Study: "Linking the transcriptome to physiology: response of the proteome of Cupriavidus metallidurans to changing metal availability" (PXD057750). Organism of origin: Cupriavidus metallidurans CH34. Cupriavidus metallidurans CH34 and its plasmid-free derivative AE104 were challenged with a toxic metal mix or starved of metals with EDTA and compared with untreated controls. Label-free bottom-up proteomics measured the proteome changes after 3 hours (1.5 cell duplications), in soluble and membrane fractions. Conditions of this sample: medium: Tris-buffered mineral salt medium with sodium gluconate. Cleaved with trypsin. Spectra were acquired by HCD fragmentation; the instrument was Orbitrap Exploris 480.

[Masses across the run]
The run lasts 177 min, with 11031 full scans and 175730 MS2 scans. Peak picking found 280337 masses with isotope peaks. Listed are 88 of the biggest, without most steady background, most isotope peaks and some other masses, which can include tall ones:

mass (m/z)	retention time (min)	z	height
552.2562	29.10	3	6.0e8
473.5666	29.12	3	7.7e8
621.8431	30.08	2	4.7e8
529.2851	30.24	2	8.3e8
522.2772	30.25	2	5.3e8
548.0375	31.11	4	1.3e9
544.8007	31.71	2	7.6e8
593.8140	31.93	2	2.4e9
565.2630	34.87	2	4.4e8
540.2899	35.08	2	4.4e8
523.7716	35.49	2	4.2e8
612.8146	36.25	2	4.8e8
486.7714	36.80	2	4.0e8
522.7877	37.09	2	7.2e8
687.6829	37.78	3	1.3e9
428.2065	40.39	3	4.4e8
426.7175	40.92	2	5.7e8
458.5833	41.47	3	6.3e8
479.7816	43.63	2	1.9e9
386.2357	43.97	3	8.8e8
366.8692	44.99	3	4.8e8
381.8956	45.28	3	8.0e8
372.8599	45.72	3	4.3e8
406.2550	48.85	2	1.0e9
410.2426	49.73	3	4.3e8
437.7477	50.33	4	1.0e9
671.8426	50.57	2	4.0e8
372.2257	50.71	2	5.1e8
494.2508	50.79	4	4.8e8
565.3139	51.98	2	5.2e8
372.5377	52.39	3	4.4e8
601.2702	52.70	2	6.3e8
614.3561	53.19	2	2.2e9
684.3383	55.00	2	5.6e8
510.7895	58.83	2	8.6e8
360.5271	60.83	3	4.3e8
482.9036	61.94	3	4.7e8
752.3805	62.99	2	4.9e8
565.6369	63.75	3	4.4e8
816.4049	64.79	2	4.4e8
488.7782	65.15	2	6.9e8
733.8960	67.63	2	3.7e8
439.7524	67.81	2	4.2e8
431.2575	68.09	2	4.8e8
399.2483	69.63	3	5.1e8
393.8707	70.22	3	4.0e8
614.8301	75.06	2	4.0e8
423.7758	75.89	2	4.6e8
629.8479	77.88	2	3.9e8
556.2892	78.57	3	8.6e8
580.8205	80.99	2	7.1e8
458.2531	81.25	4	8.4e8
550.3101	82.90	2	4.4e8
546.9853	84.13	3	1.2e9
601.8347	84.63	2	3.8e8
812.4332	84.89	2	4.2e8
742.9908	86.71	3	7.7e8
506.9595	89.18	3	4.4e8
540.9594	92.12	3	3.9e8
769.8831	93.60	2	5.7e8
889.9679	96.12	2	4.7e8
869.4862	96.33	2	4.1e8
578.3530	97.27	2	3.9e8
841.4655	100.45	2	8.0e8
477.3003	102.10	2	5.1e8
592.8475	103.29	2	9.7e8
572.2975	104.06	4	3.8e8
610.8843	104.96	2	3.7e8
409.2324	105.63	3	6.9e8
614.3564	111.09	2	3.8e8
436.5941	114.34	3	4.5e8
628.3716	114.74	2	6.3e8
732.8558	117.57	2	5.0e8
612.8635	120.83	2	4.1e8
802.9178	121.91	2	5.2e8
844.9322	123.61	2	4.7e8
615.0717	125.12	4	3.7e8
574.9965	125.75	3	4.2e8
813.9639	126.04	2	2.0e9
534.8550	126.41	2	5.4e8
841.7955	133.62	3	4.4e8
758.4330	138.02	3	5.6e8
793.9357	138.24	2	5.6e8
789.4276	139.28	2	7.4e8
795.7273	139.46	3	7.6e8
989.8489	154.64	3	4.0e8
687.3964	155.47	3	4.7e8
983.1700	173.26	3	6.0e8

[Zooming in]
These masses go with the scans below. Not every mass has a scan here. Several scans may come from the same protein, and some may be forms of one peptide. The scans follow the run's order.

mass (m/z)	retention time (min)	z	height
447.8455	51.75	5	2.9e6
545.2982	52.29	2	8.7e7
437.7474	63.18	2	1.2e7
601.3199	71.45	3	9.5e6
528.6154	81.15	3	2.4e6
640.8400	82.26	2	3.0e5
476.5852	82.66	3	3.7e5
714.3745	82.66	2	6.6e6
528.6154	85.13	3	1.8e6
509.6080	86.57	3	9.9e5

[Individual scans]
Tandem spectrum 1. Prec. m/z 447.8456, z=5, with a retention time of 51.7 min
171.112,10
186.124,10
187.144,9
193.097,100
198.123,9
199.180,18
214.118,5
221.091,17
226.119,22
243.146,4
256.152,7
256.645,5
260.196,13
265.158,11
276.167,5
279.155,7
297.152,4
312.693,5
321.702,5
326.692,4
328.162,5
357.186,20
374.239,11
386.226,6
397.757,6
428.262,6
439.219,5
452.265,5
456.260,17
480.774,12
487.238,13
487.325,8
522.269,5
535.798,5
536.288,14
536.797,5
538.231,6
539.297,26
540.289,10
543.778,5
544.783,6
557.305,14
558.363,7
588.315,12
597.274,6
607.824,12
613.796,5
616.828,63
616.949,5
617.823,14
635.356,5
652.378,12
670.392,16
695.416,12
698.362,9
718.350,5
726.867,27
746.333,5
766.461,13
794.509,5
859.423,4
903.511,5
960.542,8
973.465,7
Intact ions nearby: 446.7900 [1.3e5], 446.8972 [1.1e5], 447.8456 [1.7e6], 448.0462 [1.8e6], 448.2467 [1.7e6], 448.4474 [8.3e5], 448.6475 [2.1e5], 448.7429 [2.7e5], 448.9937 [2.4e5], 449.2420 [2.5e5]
Putative IDs:
  [Carbamidomethyl]-GKNVTIIGYGSQGHAHALNLK 0.45
  GK[Carbamidomethyl]NVTIIGYGSQGHAHALNLK 0.25
The peaks do not settle the modification site.
Fragment assignments (first sequence):
171.112,10 "internal IG"
186.124,10 "internal NV-CO"
187.144,9 "?"
193.097,100 "internal GY-CO"
198.123,9 "?"
199.180,18 "?"
214.118,5 "internal NV"
221.091,17 "internal GY"
226.119,22 "b2-NH3+"
243.146,4 "b2+"
256.152,7 "y7+++"
256.645,5 "?"
260.196,13 "y2+"
265.158,11 "?"
276.167,5 "?"
279.155,7 "b5++"
297.152,4 "?"
312.693,5 "?"
321.702,5 "?"
326.692,4 "b6-H2O++"
328.162,5 "?"
357.186,20 "b3+"
374.239,11 "y3+"
386.226,6 "?"
397.757,6 "?"
428.262,6 "a4+"
439.219,5 "?"
452.265,5 "y8++"
456.260,17 "b4+"
480.774,12 "y9++"
487.238,13 "?"
487.325,8 "y4+"
522.269,5 "?"
535.798,5 "?"
536.288,14 "y10-NH3++"
536.797,5 "?"
538.231,6 "?"
539.297,26 "b5-H2O+"
540.289,10 "?"
543.778,5 "?"
544.783,6 "?"
557.305,14 "b5+"
558.363,7 "y5+"
588.315,12 "y11++"
597.274,6 "?"
607.824,12 "y12-H2O++"
613.796,5 "?"
616.828,63 "y12++"
616.949,5 "?"
617.823,14 "?"
635.356,5 "?"
652.378,12 "b6-H2O+"
670.392,16 "b6+"
695.416,12 "y6+"
698.362,9 "y13++"
718.350,5 "y14-NH3++"
726.867,27 "y14++"
746.333,5 "?"
766.461,13 "y7+"
794.509,5 "?"
859.423,4 "?"
903.511,5 "y8+"
960.542,8 "y9+"
973.465,7 "?"

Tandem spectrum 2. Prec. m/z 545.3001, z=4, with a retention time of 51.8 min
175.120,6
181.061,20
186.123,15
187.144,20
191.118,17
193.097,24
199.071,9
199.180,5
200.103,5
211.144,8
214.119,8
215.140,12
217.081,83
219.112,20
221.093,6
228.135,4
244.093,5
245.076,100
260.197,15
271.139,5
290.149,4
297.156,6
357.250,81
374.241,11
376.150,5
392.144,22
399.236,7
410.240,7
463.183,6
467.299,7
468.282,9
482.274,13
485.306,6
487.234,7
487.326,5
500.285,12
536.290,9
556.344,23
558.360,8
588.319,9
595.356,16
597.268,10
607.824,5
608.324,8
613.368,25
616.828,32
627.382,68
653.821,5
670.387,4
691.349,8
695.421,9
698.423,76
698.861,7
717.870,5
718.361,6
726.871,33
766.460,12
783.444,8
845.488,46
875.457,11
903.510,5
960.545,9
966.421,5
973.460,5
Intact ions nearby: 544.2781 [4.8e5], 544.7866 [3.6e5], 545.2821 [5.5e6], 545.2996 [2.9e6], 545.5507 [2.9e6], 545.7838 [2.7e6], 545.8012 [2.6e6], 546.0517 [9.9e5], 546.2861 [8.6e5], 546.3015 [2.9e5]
Putative IDs:
  GKNVTIIGYGSQGHAHALNLK 0.99
Fragment assignments:
175.120,6 "?"
181.061,20 "?"
186.123,15 "b2+"
187.144,20 "?"
191.118,17 "b4-H2O++"
193.097,24 "?"
199.071,9 "?"
199.180,5 "?"
200.103,5 "?"
211.144,8 "?"
214.119,8 "?"
215.140,12 "?"
217.081,83 "?"
219.112,20 "?"
221.093,6 "?"
228.135,4 "?"
244.093,5 "?"
245.076,100 "?"
260.197,15 "y2+"
271.139,5 "?"
290.149,4 "?"
297.156,6 "?"
357.250,81 "?"
374.241,11 "y3+"
376.150,5 "?"
392.144,22 "?"
399.236,7 "b4+"
410.240,7 "?"
463.183,6 "?"
467.299,7 "?"
468.282,9 "?"
482.274,13 "b5-H2O+"
485.306,6 "?"
487.234,7 "?"
487.326,5 "y4+"
500.285,12 "b5+"
536.290,9 "y10-NH3++"
556.344,23 "?"
558.360,8 "y5+"
588.319,9 "y11++"
595.356,16 "b6-H2O+"
597.268,10 "?"
607.824,5 "y12-H2O++"
608.324,8 "y12-NH3++"
613.368,25 "b6+"
616.828,32 "y12++"
627.382,68 "?"
653.821,5 "?"
670.387,4 "?"
691.349,8 "?"
695.421,9 "y6+"
698.423,76 "?"
698.861,7 "?"
717.870,5 "y14-H2O++"
718.361,6 "y14-NH3++"
726.871,33 "y14++"
766.460,12 "y7+"
783.444,8 "?"
845.488,46 "?"
875.457,11 "?"
903.510,5 "y8+"
960.545,9 "y9+"
966.421,5 "?"
973.460,5 "?"
Likely interfering peptide: DEFAAAQPLK/2 at m/z 545.28, with 245.076 -> b2+, 357.250 -> y3+, 392.144 -> b3+, 463.183 -> b4+, 485.306 -> y4+, 556.344 -> y5+, 627.382 -> y6+, 698.423 -> y7+, 845.488 -> y8+

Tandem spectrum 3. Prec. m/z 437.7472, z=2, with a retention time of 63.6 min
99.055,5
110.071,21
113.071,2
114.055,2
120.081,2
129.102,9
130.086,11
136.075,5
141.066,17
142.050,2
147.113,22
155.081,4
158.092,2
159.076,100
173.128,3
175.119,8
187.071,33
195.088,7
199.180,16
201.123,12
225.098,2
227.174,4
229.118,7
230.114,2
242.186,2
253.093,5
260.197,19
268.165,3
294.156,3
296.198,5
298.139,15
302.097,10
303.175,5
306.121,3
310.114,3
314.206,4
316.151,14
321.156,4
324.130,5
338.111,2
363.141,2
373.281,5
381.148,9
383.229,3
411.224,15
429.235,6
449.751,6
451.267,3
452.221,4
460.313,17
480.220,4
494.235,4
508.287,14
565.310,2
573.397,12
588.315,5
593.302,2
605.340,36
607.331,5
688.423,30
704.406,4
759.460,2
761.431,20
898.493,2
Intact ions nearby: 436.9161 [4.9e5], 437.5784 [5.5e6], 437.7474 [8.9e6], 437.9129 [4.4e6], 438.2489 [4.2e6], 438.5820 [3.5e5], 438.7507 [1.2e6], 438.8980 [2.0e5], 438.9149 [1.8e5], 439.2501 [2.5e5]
Putative IDs:
  DADLSLIK 0.99
Fragment assignments:
99.055,5 "?"
110.071,21 "?"
113.071,2 "?"
114.055,2 "?"
120.081,2 "?"
129.102,9 "y1-H2O+"
130.086,11 "y1-NH3+"
136.075,5 "?"
141.066,17 "?"
142.050,2 "?"
147.113,22 "y1+"
155.081,4 "?"
158.092,2 "?"
159.076,100 "a2+"
173.128,3 "internal LS-CO"
175.119,8 "?"
187.071,33 "b2+"
195.088,7 "?"
199.180,16 "internal LI-CO"
201.123,12 "internal LS"
225.098,2 "?"
227.174,4 "internal LI"
229.118,7 "internal DL"
230.114,2 "?"
242.186,2 "y2-H2O+"
253.093,5 "?"
260.197,19 "y2+"
268.165,3 "?"
294.156,3 "?"
296.198,5 "internal LSL-H2O"
298.139,15 "internal DLS-H2O"
302.097,10 "b3+"
303.175,5 "?"
306.121,3 "?"
310.114,3 "?"
314.206,4 "internal LSL"
316.151,14 "internal DLS"
321.156,4 "?"
324.130,5 "?"
338.111,2 "?"
363.141,2 "?"
373.281,5 "y3+"
381.148,9 "?"
383.229,3 "?"
411.224,15 "?"
429.235,6 "precursor-NH3++"
449.751,6 "?"
451.267,3 "?"
452.221,4 "?"
460.313,17 "y4+"
480.220,4 "?"
494.235,4 "?"
508.287,14 "?"
565.310,2 "?"
573.397,12 "y5+"
588.315,5 "?"
593.302,2 "?"
605.340,36 "?"
607.331,5 "?"
688.423,30 "y6+"
704.406,4 "?"
759.460,2 "y7+"
761.431,20 "?"
898.493,2 "?"

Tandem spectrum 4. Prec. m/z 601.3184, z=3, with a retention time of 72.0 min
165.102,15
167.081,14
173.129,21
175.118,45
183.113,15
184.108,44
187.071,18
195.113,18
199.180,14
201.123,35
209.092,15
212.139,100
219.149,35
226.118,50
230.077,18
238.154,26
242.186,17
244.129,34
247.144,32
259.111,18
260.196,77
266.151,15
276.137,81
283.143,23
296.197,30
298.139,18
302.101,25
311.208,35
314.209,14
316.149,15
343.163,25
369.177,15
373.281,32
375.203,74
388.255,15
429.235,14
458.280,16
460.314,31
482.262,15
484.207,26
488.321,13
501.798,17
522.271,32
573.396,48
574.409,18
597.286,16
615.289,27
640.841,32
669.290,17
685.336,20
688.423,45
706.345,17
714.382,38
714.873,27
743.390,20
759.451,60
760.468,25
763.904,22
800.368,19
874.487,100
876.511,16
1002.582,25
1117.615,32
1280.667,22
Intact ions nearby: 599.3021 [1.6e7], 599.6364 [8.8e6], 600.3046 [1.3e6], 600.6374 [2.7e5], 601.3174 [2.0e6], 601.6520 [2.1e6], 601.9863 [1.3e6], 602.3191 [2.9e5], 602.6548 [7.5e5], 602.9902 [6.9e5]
Compared with scan 3, the neutral mass is about 927.45 Da heavier. Recurring here: scan 3's y2+, y3+, y4+, y5+, y6+ and y7+.
Putative IDs:
  M[Oxidation]KVFYDKDADLSLIK 0.99
Fragment assignments:
165.102,15 "?"
167.081,14 "?"
173.129,21 "internal LS-CO"
175.118,45 "?"
183.113,15 "internal LS-H2O"
184.108,44 "?"
187.071,18 "internal DA"
195.113,18 "?"
199.180,14 "?"
201.123,35 "internal LS"
209.092,15 "?"
212.139,100 "b2-CH4SO+"
219.149,35 "internal VF-CO"
226.118,50 "?"
230.077,18 "?"
238.154,26 "?"
242.186,17 "y2-H2O+"
244.129,34 "internal DK"
247.144,32 "internal VF"
259.111,18 "b2-NH3+"
260.196,77 "y2+"
266.151,15 "?"
276.137,81 "b2+"
283.143,23 "?"
296.197,30 "internal LSL-H2O"
298.139,18 "internal DLS-H2O"
302.101,25 "internal DAD"
311.208,35 "b3-CH4SO+"
314.209,14 "internal LSL"
316.149,15 "internal DLS"
343.163,25 "?"
369.177,15 "?"
373.281,32 "y3+"
375.203,74 "b3+"
388.255,15 "?"
429.235,14 "y8-NH3++"
458.280,16 "?"
460.314,31 "y4+"
482.262,15 "?"
484.207,26 "?"
488.321,13 "?"
501.798,17 "y9++"
522.271,32 "b4+"
573.396,48 "y5+"
574.409,18 "?"
597.286,16 "?"
615.289,27 "b10++"
640.841,32 "y11++"
669.290,17 "?"
685.336,20 "b5+"
688.423,45 "y6+"
706.345,17 "?"
714.382,38 "y12++"
714.873,27 "?"
743.390,20 "?"
759.451,60 "y7+"
760.468,25 "?"
763.904,22 "y13++"
800.368,19 "b6+"
874.487,100 "y8+"
876.511,16 "?"
1002.582,25 "y9+"
1117.615,32 "y10+"
1280.667,22 "y11+"

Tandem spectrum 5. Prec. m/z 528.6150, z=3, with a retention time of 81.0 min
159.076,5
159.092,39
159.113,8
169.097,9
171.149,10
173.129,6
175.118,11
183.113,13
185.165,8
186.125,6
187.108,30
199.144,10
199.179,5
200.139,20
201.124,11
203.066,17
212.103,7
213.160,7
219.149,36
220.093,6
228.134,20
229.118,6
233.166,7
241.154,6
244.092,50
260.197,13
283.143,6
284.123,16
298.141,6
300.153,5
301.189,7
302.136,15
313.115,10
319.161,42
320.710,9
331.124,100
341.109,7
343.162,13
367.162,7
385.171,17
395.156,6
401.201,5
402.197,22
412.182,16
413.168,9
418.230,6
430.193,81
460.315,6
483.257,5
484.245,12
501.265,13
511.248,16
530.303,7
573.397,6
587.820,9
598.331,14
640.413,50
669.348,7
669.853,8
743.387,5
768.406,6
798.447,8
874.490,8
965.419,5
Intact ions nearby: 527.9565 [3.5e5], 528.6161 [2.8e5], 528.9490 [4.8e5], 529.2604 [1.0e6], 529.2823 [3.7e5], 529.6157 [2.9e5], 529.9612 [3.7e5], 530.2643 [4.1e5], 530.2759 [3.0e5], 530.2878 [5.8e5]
Putative IDs:
  VFYDK[Carbamidomethyl]DADLSLIK 0.40
Fragment assignments:
159.076,5 "?"
159.092,39 "?"
159.113,8 "?"
169.097,9 "?"
171.149,10 "?"
173.129,6 "?"
175.118,11 "?"
183.113,13 "?"
185.165,8 "?"
186.125,6 "?"
187.108,30 "?"
199.144,10 "?"
199.179,5 "?"
200.139,20 "?"
201.124,11 "?"
203.066,17 "?"
212.103,7 "?"
213.160,7 "?"
219.149,36 "a2+"
220.093,6 "?"
228.134,20 "?"
229.118,6 "?"
233.166,7 "?"
241.154,6 "?"
244.092,50 "?"
260.197,13 "y2+"
283.143,6 "?"
284.123,16 "?"
298.141,6 "?"
300.153,5 "?"
301.189,7 "?"
302.136,15 "?"
313.115,10 "?"
319.161,42 "?"
320.710,9 "?"
331.124,100 "?"
341.109,7 "?"
343.162,13 "?"
367.162,7 "?"
385.171,17 "?"
395.156,6 "?"
401.201,5 "?"
402.197,22 "?"
412.182,16 "?"
413.168,9 "?"
418.230,6 "?"
430.193,81 "?"
460.315,6 "y4+"
483.257,5 "?"
484.245,12 "?"
501.265,13 "?"
511.248,16 "?"
530.303,7 "y9++"
573.397,6 "y5+"
587.820,9 "y10++"
598.331,14 "?"
640.413,50 "?"
669.348,7 "y11++"
669.853,8 "y11++ iso1"
743.387,5 "?"
768.406,6 "?"
798.447,8 "?"
874.490,8 "y8+"
965.419,5 "?"

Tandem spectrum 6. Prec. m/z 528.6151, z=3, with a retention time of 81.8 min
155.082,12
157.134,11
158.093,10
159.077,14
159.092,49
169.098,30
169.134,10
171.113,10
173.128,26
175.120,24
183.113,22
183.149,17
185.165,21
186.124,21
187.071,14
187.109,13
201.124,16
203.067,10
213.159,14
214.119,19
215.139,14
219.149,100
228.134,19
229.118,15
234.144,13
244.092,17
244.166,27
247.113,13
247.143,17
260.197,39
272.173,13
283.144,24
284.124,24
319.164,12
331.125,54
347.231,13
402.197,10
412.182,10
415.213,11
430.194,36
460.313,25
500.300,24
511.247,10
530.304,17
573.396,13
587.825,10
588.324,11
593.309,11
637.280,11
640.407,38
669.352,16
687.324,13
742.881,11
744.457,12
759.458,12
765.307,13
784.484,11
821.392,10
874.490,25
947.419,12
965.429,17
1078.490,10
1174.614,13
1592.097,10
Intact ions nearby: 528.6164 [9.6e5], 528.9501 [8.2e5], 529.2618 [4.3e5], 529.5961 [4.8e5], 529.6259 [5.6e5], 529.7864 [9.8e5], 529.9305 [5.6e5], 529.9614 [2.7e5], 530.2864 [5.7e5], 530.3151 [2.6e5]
Compared with scan 3, this peptide measures about 709.34 Da heavier. The peaks in common include scan 3's y2+, y4+, y5+ and y7+.
Putative IDs:
  VFYDK[Carbamidomethyl]DADLSLIK 0.75
Fragment assignments:
155.082,12 "?"
157.134,11 "?"
158.093,10 "?"
159.077,14 "?"
159.092,49 "?"
169.098,30 "?"
169.134,10 "?"
171.113,10 "?"
173.128,26 "?"
175.120,24 "?"
183.113,22 "?"
183.149,17 "?"
185.165,21 "?"
186.124,21 "?"
187.071,14 "?"
187.109,13 "?"
201.124,16 "?"
203.067,10 "?"
213.159,14 "?"
214.119,19 "?"
215.139,14 "?"
219.149,100 "a2+"
228.134,19 "?"
229.118,15 "?"
234.144,13 "?"
244.092,17 "?"
244.166,27 "?"
247.113,13 "?"
247.143,17 "b2+"
260.197,39 "y2+"
272.173,13 "?"
283.144,24 "?"
284.124,24 "?"
319.164,12 "?"
331.125,54 "?"
347.231,13 "?"
402.197,10 "?"
412.182,10 "?"
415.213,11 "?"
430.194,36 "?"
460.313,25 "y4+"
500.300,24 "?"
511.247,10 "?"
530.304,17 "y9++"
573.396,13 "y5+"
587.825,10 "y10++"
588.324,11 "y10++ iso1"
593.309,11 "?"
637.280,11 "?"
640.407,38 "?"
669.352,16 "y11++"
687.324,13 "?"
742.881,11 "y12++"
744.457,12 "?"
759.458,12 "y7+"
765.307,13 "?"
784.484,11 "?"
821.392,10 "?"
874.490,25 "y8+"
947.419,12 "?"
965.429,17 "?"
1078.490,10 "?"
1174.614,13 "y10+"
1592.097,10 "?"

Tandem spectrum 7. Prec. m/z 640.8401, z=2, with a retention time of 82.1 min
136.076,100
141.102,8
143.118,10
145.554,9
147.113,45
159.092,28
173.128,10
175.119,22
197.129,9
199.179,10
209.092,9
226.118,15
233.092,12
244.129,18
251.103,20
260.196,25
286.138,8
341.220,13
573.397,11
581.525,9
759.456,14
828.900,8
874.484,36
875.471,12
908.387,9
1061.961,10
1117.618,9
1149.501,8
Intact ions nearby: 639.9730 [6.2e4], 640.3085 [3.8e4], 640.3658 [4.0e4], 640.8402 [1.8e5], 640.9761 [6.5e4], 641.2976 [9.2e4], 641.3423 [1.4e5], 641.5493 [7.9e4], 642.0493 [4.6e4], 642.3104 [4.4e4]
Relative to scan 3, this peptide measures about 406.19 Da heavier. Shared peaks include scan 3's y1+, y2+, y5+ and y7+.
Putative IDs:
  YDKDADLSLIK 0.99
Fragment assignments:
136.076,100 "Y immonium"
141.102,8 "?"
143.118,10 "?"
145.554,9 "?"
147.113,45 "y1+"
159.092,28 "?"
173.128,10 "?"
175.119,22 "?"
197.129,9 "?"
199.179,10 "?"
209.092,9 "?"
226.118,15 "?"
233.092,12 "?"
244.129,18 "internal DK"
251.103,20 "a2+"
260.196,25 "y2+"
286.138,8 "?"
341.220,13 "?"
573.397,11 "y5+"
581.525,9 "?"
759.456,14 "y7+"
828.900,8 "?"
874.484,36 "y8+"
875.471,12 "?"
908.387,9 "b8+"
1061.961,10 "?"
1117.618,9 "y10+"
1149.501,8 "?"

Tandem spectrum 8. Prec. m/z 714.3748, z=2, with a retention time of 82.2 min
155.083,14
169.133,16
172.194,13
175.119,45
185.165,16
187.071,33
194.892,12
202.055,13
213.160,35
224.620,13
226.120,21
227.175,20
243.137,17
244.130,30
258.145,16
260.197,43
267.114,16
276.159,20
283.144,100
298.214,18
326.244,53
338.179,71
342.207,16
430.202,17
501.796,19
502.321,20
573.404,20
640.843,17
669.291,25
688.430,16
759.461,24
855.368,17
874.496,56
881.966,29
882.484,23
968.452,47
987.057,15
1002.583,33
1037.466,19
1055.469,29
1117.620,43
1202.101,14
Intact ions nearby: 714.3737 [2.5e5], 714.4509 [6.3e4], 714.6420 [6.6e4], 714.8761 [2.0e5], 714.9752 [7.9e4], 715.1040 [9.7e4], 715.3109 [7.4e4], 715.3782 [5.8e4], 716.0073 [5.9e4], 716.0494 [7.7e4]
Relative to scan 7, this peptide measures about 147.07 Da heavier. Recurring here: that scan's y2+, y5+, y7+, y8+ and y10+. Shifted by that mass: scan 7's b8+ to 1055.469 (b9+ here).
Putative IDs:
  FYDKDADLSLIK 0.99
Fragment assignments:
155.083,14 "?"
169.133,16 "?"
172.194,13 "?"
175.119,45 "?"
185.165,16 "?"
187.071,33 "internal DA"
194.892,12 "?"
202.055,13 "?"
213.160,35 "?"
224.620,13 "?"
226.120,21 "?"
227.175,20 "internal LI"
243.137,17 "?"
244.130,30 "internal DK"
258.145,16 "?"
260.197,43 "y2+"
267.114,16 "?"
276.159,20 "?"
283.144,100 "a2+"
298.214,18 "?"
326.244,53 "?"
338.179,71 "?"
342.207,16 "?"
430.202,17 "?"
501.796,19 "y9++"
502.321,20 "?"
573.404,20 "y5+"
640.843,17 "y11++"
669.291,25 "b5+"
688.430,16 "y6+"
759.461,24 "y7+"
855.368,17 "b7+"
874.496,56 "y8+"
881.966,29 "?"
882.484,23 "?"
968.452,47 "b8+"
987.057,15 "?"
1002.583,33 "y9+"
1037.466,19 "b9-H2O+"
1055.469,29 "b9+"
1117.620,43 "y10+"
1202.101,14 "?"

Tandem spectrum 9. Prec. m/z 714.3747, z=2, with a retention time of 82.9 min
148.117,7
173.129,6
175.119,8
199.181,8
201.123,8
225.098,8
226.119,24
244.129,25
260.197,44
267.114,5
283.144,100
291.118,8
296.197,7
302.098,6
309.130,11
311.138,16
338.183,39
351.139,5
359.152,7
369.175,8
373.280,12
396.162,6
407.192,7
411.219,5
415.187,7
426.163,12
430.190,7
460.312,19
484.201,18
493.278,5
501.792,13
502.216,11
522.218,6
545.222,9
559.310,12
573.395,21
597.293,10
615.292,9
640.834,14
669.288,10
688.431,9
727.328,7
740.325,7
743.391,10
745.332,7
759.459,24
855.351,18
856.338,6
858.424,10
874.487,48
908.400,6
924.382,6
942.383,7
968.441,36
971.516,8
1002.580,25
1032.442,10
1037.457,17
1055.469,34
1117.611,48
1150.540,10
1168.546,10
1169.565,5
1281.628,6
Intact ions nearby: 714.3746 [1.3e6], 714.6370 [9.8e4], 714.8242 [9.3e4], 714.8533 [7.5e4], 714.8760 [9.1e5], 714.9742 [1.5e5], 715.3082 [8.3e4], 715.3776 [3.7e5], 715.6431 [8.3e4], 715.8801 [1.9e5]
Same precursor as scan 8. The peaks in common include that scan's y5+, y6+, y7+, y8+, y9+, y9++, y10+ and y11++.
Putative IDs:
  FYDKDADLSLIK 0.99
Fragment assignments:
148.117,7 "?"
173.129,6 "internal LS-CO"
175.119,8 "?"
199.181,8 "?"
201.123,8 "internal LS"
225.098,8 "?"
226.119,24 "?"
244.129,25 "internal DK"
260.197,44 "y2+"
267.114,5 "?"
283.144,100 "a2+"
291.118,8 "?"
296.197,7 "?"
302.098,6 "internal DAD"
309.130,11 "?"
311.138,16 "b2+"
338.183,39 "?"
351.139,5 "?"
359.152,7 "internal DKD"
369.175,8 "?"
373.280,12 "y3+"
396.162,6 "?"
407.192,7 "internal YDK"
411.219,5 "?"
415.187,7 "?"
426.163,12 "b3+"
430.190,7 "internal DKDA"
460.312,19 "y4+"
484.201,18 "?"
493.278,5 "y9-NH3++"
501.792,13 "y9++"
502.216,11 "?"
522.218,6 "internal YDKD"
545.222,9 "?"
559.310,12 "y10++"
573.395,21 "y5+"
597.293,10 "?"
615.292,9 "?"
640.834,14 "y11++"
669.288,10 "b5+"
688.431,9 "y6+"
727.328,7 "?"
740.325,7 "b6+"
743.391,10 "?"
745.332,7 "?"
759.459,24 "y7+"
855.351,18 "b7+"
856.338,6 "?"
858.424,10 "?"
874.487,48 "y8+"
908.400,6 "?"
924.382,6 "?"
942.383,7 "?"
968.441,36 "b8+"
971.516,8 "?"
1002.580,25 "y9+"
1032.442,10 "?"
1037.457,17 "b9-H2O+"
1055.469,34 "b9+"
1117.611,48 "y10+"
1150.540,10 "b10-H2O+"
1168.546,10 "b10+"
1169.565,5 "?"
1281.628,6 "b11+"

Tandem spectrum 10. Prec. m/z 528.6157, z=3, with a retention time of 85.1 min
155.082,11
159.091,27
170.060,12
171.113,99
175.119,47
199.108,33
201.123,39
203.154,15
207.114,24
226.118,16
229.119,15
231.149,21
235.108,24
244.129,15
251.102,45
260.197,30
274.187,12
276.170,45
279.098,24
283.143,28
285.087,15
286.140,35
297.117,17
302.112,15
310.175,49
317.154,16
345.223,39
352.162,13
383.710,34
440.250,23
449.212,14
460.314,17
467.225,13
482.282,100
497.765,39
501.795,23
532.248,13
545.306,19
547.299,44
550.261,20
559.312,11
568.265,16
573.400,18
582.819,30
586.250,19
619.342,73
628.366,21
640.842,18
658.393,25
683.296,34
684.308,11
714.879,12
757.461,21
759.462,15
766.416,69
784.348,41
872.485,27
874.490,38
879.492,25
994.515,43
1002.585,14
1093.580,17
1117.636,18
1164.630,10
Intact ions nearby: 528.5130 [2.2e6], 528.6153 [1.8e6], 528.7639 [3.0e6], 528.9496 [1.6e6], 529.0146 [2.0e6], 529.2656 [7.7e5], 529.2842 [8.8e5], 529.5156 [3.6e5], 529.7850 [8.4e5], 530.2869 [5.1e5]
Putative IDs:
  [Carbamidomethyl]-VFYDKDADLSLIK 0.40
Fragment assignments:
155.082,11 "?"
159.091,27 "?"
170.060,12 "?"
171.113,99 "?"
175.119,47 "?"
199.108,33 "?"
201.123,39 "?"
203.154,15 "?"
207.114,24 "?"
226.118,16 "?"
229.119,15 "?"
231.149,21 "?"
235.108,24 "?"
244.129,15 "?"
251.102,45 "?"
260.197,30 "y2+"
274.187,12 "?"
276.170,45 "a2+"
279.098,24 "?"
283.143,28 "?"
285.087,15 "?"
286.140,35 "?"
297.117,17 "?"
302.112,15 "?"
310.175,49 "?"
317.154,16 "?"
345.223,39 "?"
352.162,13 "?"
383.710,34 "?"
440.250,23 "?"
449.212,14 "?"
460.314,17 "y4+"
467.225,13 "b3+"
482.282,100 "?"
497.765,39 "?"
501.795,23 "y9++"
532.248,13 "?"
545.306,19 "?"
547.299,44 "?"
550.261,20 "?"
559.312,11 "y10++"
568.265,16 "?"
573.400,18 "y5+"
582.819,30 "?"
586.250,19 "?"
619.342,73 "?"
628.366,21 "?"
640.842,18 "y11++"
658.393,25 "?"
683.296,34 "?"
684.308,11 "?"
714.879,12 "?"
757.461,21 "?"
759.462,15 "y7+"
766.416,69 "?"
784.348,41 "?"
872.485,27 "?"
874.490,38 "y8+"
879.492,25 "?"
994.515,43 "?"
1002.585,14 "y9+"
1093.580,17 "?"
1117.636,18 "?"
1164.630,10 "?"

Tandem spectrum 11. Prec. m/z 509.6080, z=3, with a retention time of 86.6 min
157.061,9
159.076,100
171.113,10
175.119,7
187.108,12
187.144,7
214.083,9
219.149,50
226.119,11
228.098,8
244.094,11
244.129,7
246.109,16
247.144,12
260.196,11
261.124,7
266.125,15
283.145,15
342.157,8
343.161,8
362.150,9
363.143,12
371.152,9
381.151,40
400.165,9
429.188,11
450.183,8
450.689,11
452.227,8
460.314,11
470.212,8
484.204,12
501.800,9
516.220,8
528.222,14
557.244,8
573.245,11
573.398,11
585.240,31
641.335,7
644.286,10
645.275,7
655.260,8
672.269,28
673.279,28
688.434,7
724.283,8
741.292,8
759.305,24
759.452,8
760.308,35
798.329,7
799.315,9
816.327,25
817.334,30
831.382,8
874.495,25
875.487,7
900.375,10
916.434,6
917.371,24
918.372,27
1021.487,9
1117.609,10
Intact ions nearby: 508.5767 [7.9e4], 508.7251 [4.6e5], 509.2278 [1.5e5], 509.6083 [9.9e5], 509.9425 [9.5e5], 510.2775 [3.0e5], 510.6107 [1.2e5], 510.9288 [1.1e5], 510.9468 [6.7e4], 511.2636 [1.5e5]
Against scan 8, this peptide measures about 99.07 Da heavier. The peaks in common include that scan's y2+, y5+, y6+, y7+, y8+, y9++ and y10+.
Putative IDs:
  VFYDKDADLSLIK 0.99
Fragment assignments:
157.061,9 "?"
159.076,100 "?"
171.113,10 "?"
175.119,7 "?"
187.108,12 "?"
187.144,7 "y3++"
214.083,9 "?"
219.149,50 "a2+"
226.119,11 "?"
228.098,8 "?"
244.094,11 "?"
244.129,7 "?"
246.109,16 "?"
247.144,12 "b2+"
260.196,11 "y2+"
261.124,7 "?"
266.125,15 "?"
283.145,15 "?"
342.157,8 "?"
343.161,8 "?"
362.150,9 "?"
363.143,12 "?"
371.152,9 "?"
381.151,40 "?"
400.165,9 "?"
429.188,11 "?"
450.183,8 "?"
450.689,11 "?"
452.227,8 "?"
460.314,11 "y4+"
470.212,8 "?"
484.204,12 "?"
501.800,9 "y9++"
516.220,8 "?"
528.222,14 "?"
557.244,8 "?"
573.245,11 "?"
573.398,11 "y5+"
585.240,31 "?"
641.335,7 "?"
644.286,10 "?"
645.275,7 "?"
655.260,8 "?"
672.269,28 "?"
673.279,28 "?"
688.434,7 "y6+"
724.283,8 "?"
741.292,8 "?"
759.305,24 "?"
759.452,8 "y7+"
760.308,35 "?"
798.329,7 "?"
799.315,9 "?"
816.327,25 "?"
817.334,30 "?"
831.382,8 "?"
874.495,25 "y8+"
875.487,7 "?"
900.375,10 "?"
916.434,6 "?"
917.371,24 "?"
918.372,27 "?"
1021.487,9 "?"
1117.609,10 "y10+"

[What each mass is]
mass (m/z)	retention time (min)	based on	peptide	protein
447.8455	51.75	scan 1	[Carbamidomethyl]-GKNVTIIGYGSQGHAHALNLK (only a guess)	ilvC, if the peptide is right
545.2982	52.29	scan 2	GKNVTIIGYGSQGHAHALNLK	ilvC
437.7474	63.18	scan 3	DADLSLIK	ilvC
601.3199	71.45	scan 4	M[Oxidation]KVFYDKDADLSLIK	ilvC
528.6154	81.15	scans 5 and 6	VFYDK[Carbamidomethyl]DADLSLIK (uncertain)	ilvC, if the peptide is right
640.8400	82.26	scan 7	YDKDADLSLIK	ilvC
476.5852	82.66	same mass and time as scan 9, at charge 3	FYDKDADLSLIK	ilvC
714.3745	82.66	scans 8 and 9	FYDKDADLSLIK	ilvC
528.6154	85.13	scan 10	[Carbamidomethyl]-VFYDKDADLSLIK (only a guess)	ilvC, if the peptide is right
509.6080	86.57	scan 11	VFYDKDADLSLIK	ilvC

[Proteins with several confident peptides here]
- Scans 2, 3, 4, 7, 8, 9 and 11: 6 peptides of Ketol-acid reductoisomerase (NADP(+)) (ilvC, Q1LPX7). These scans cover residues 1-36 of its 338 residues. Scans 1, 5, 6 and 10 may belong here too.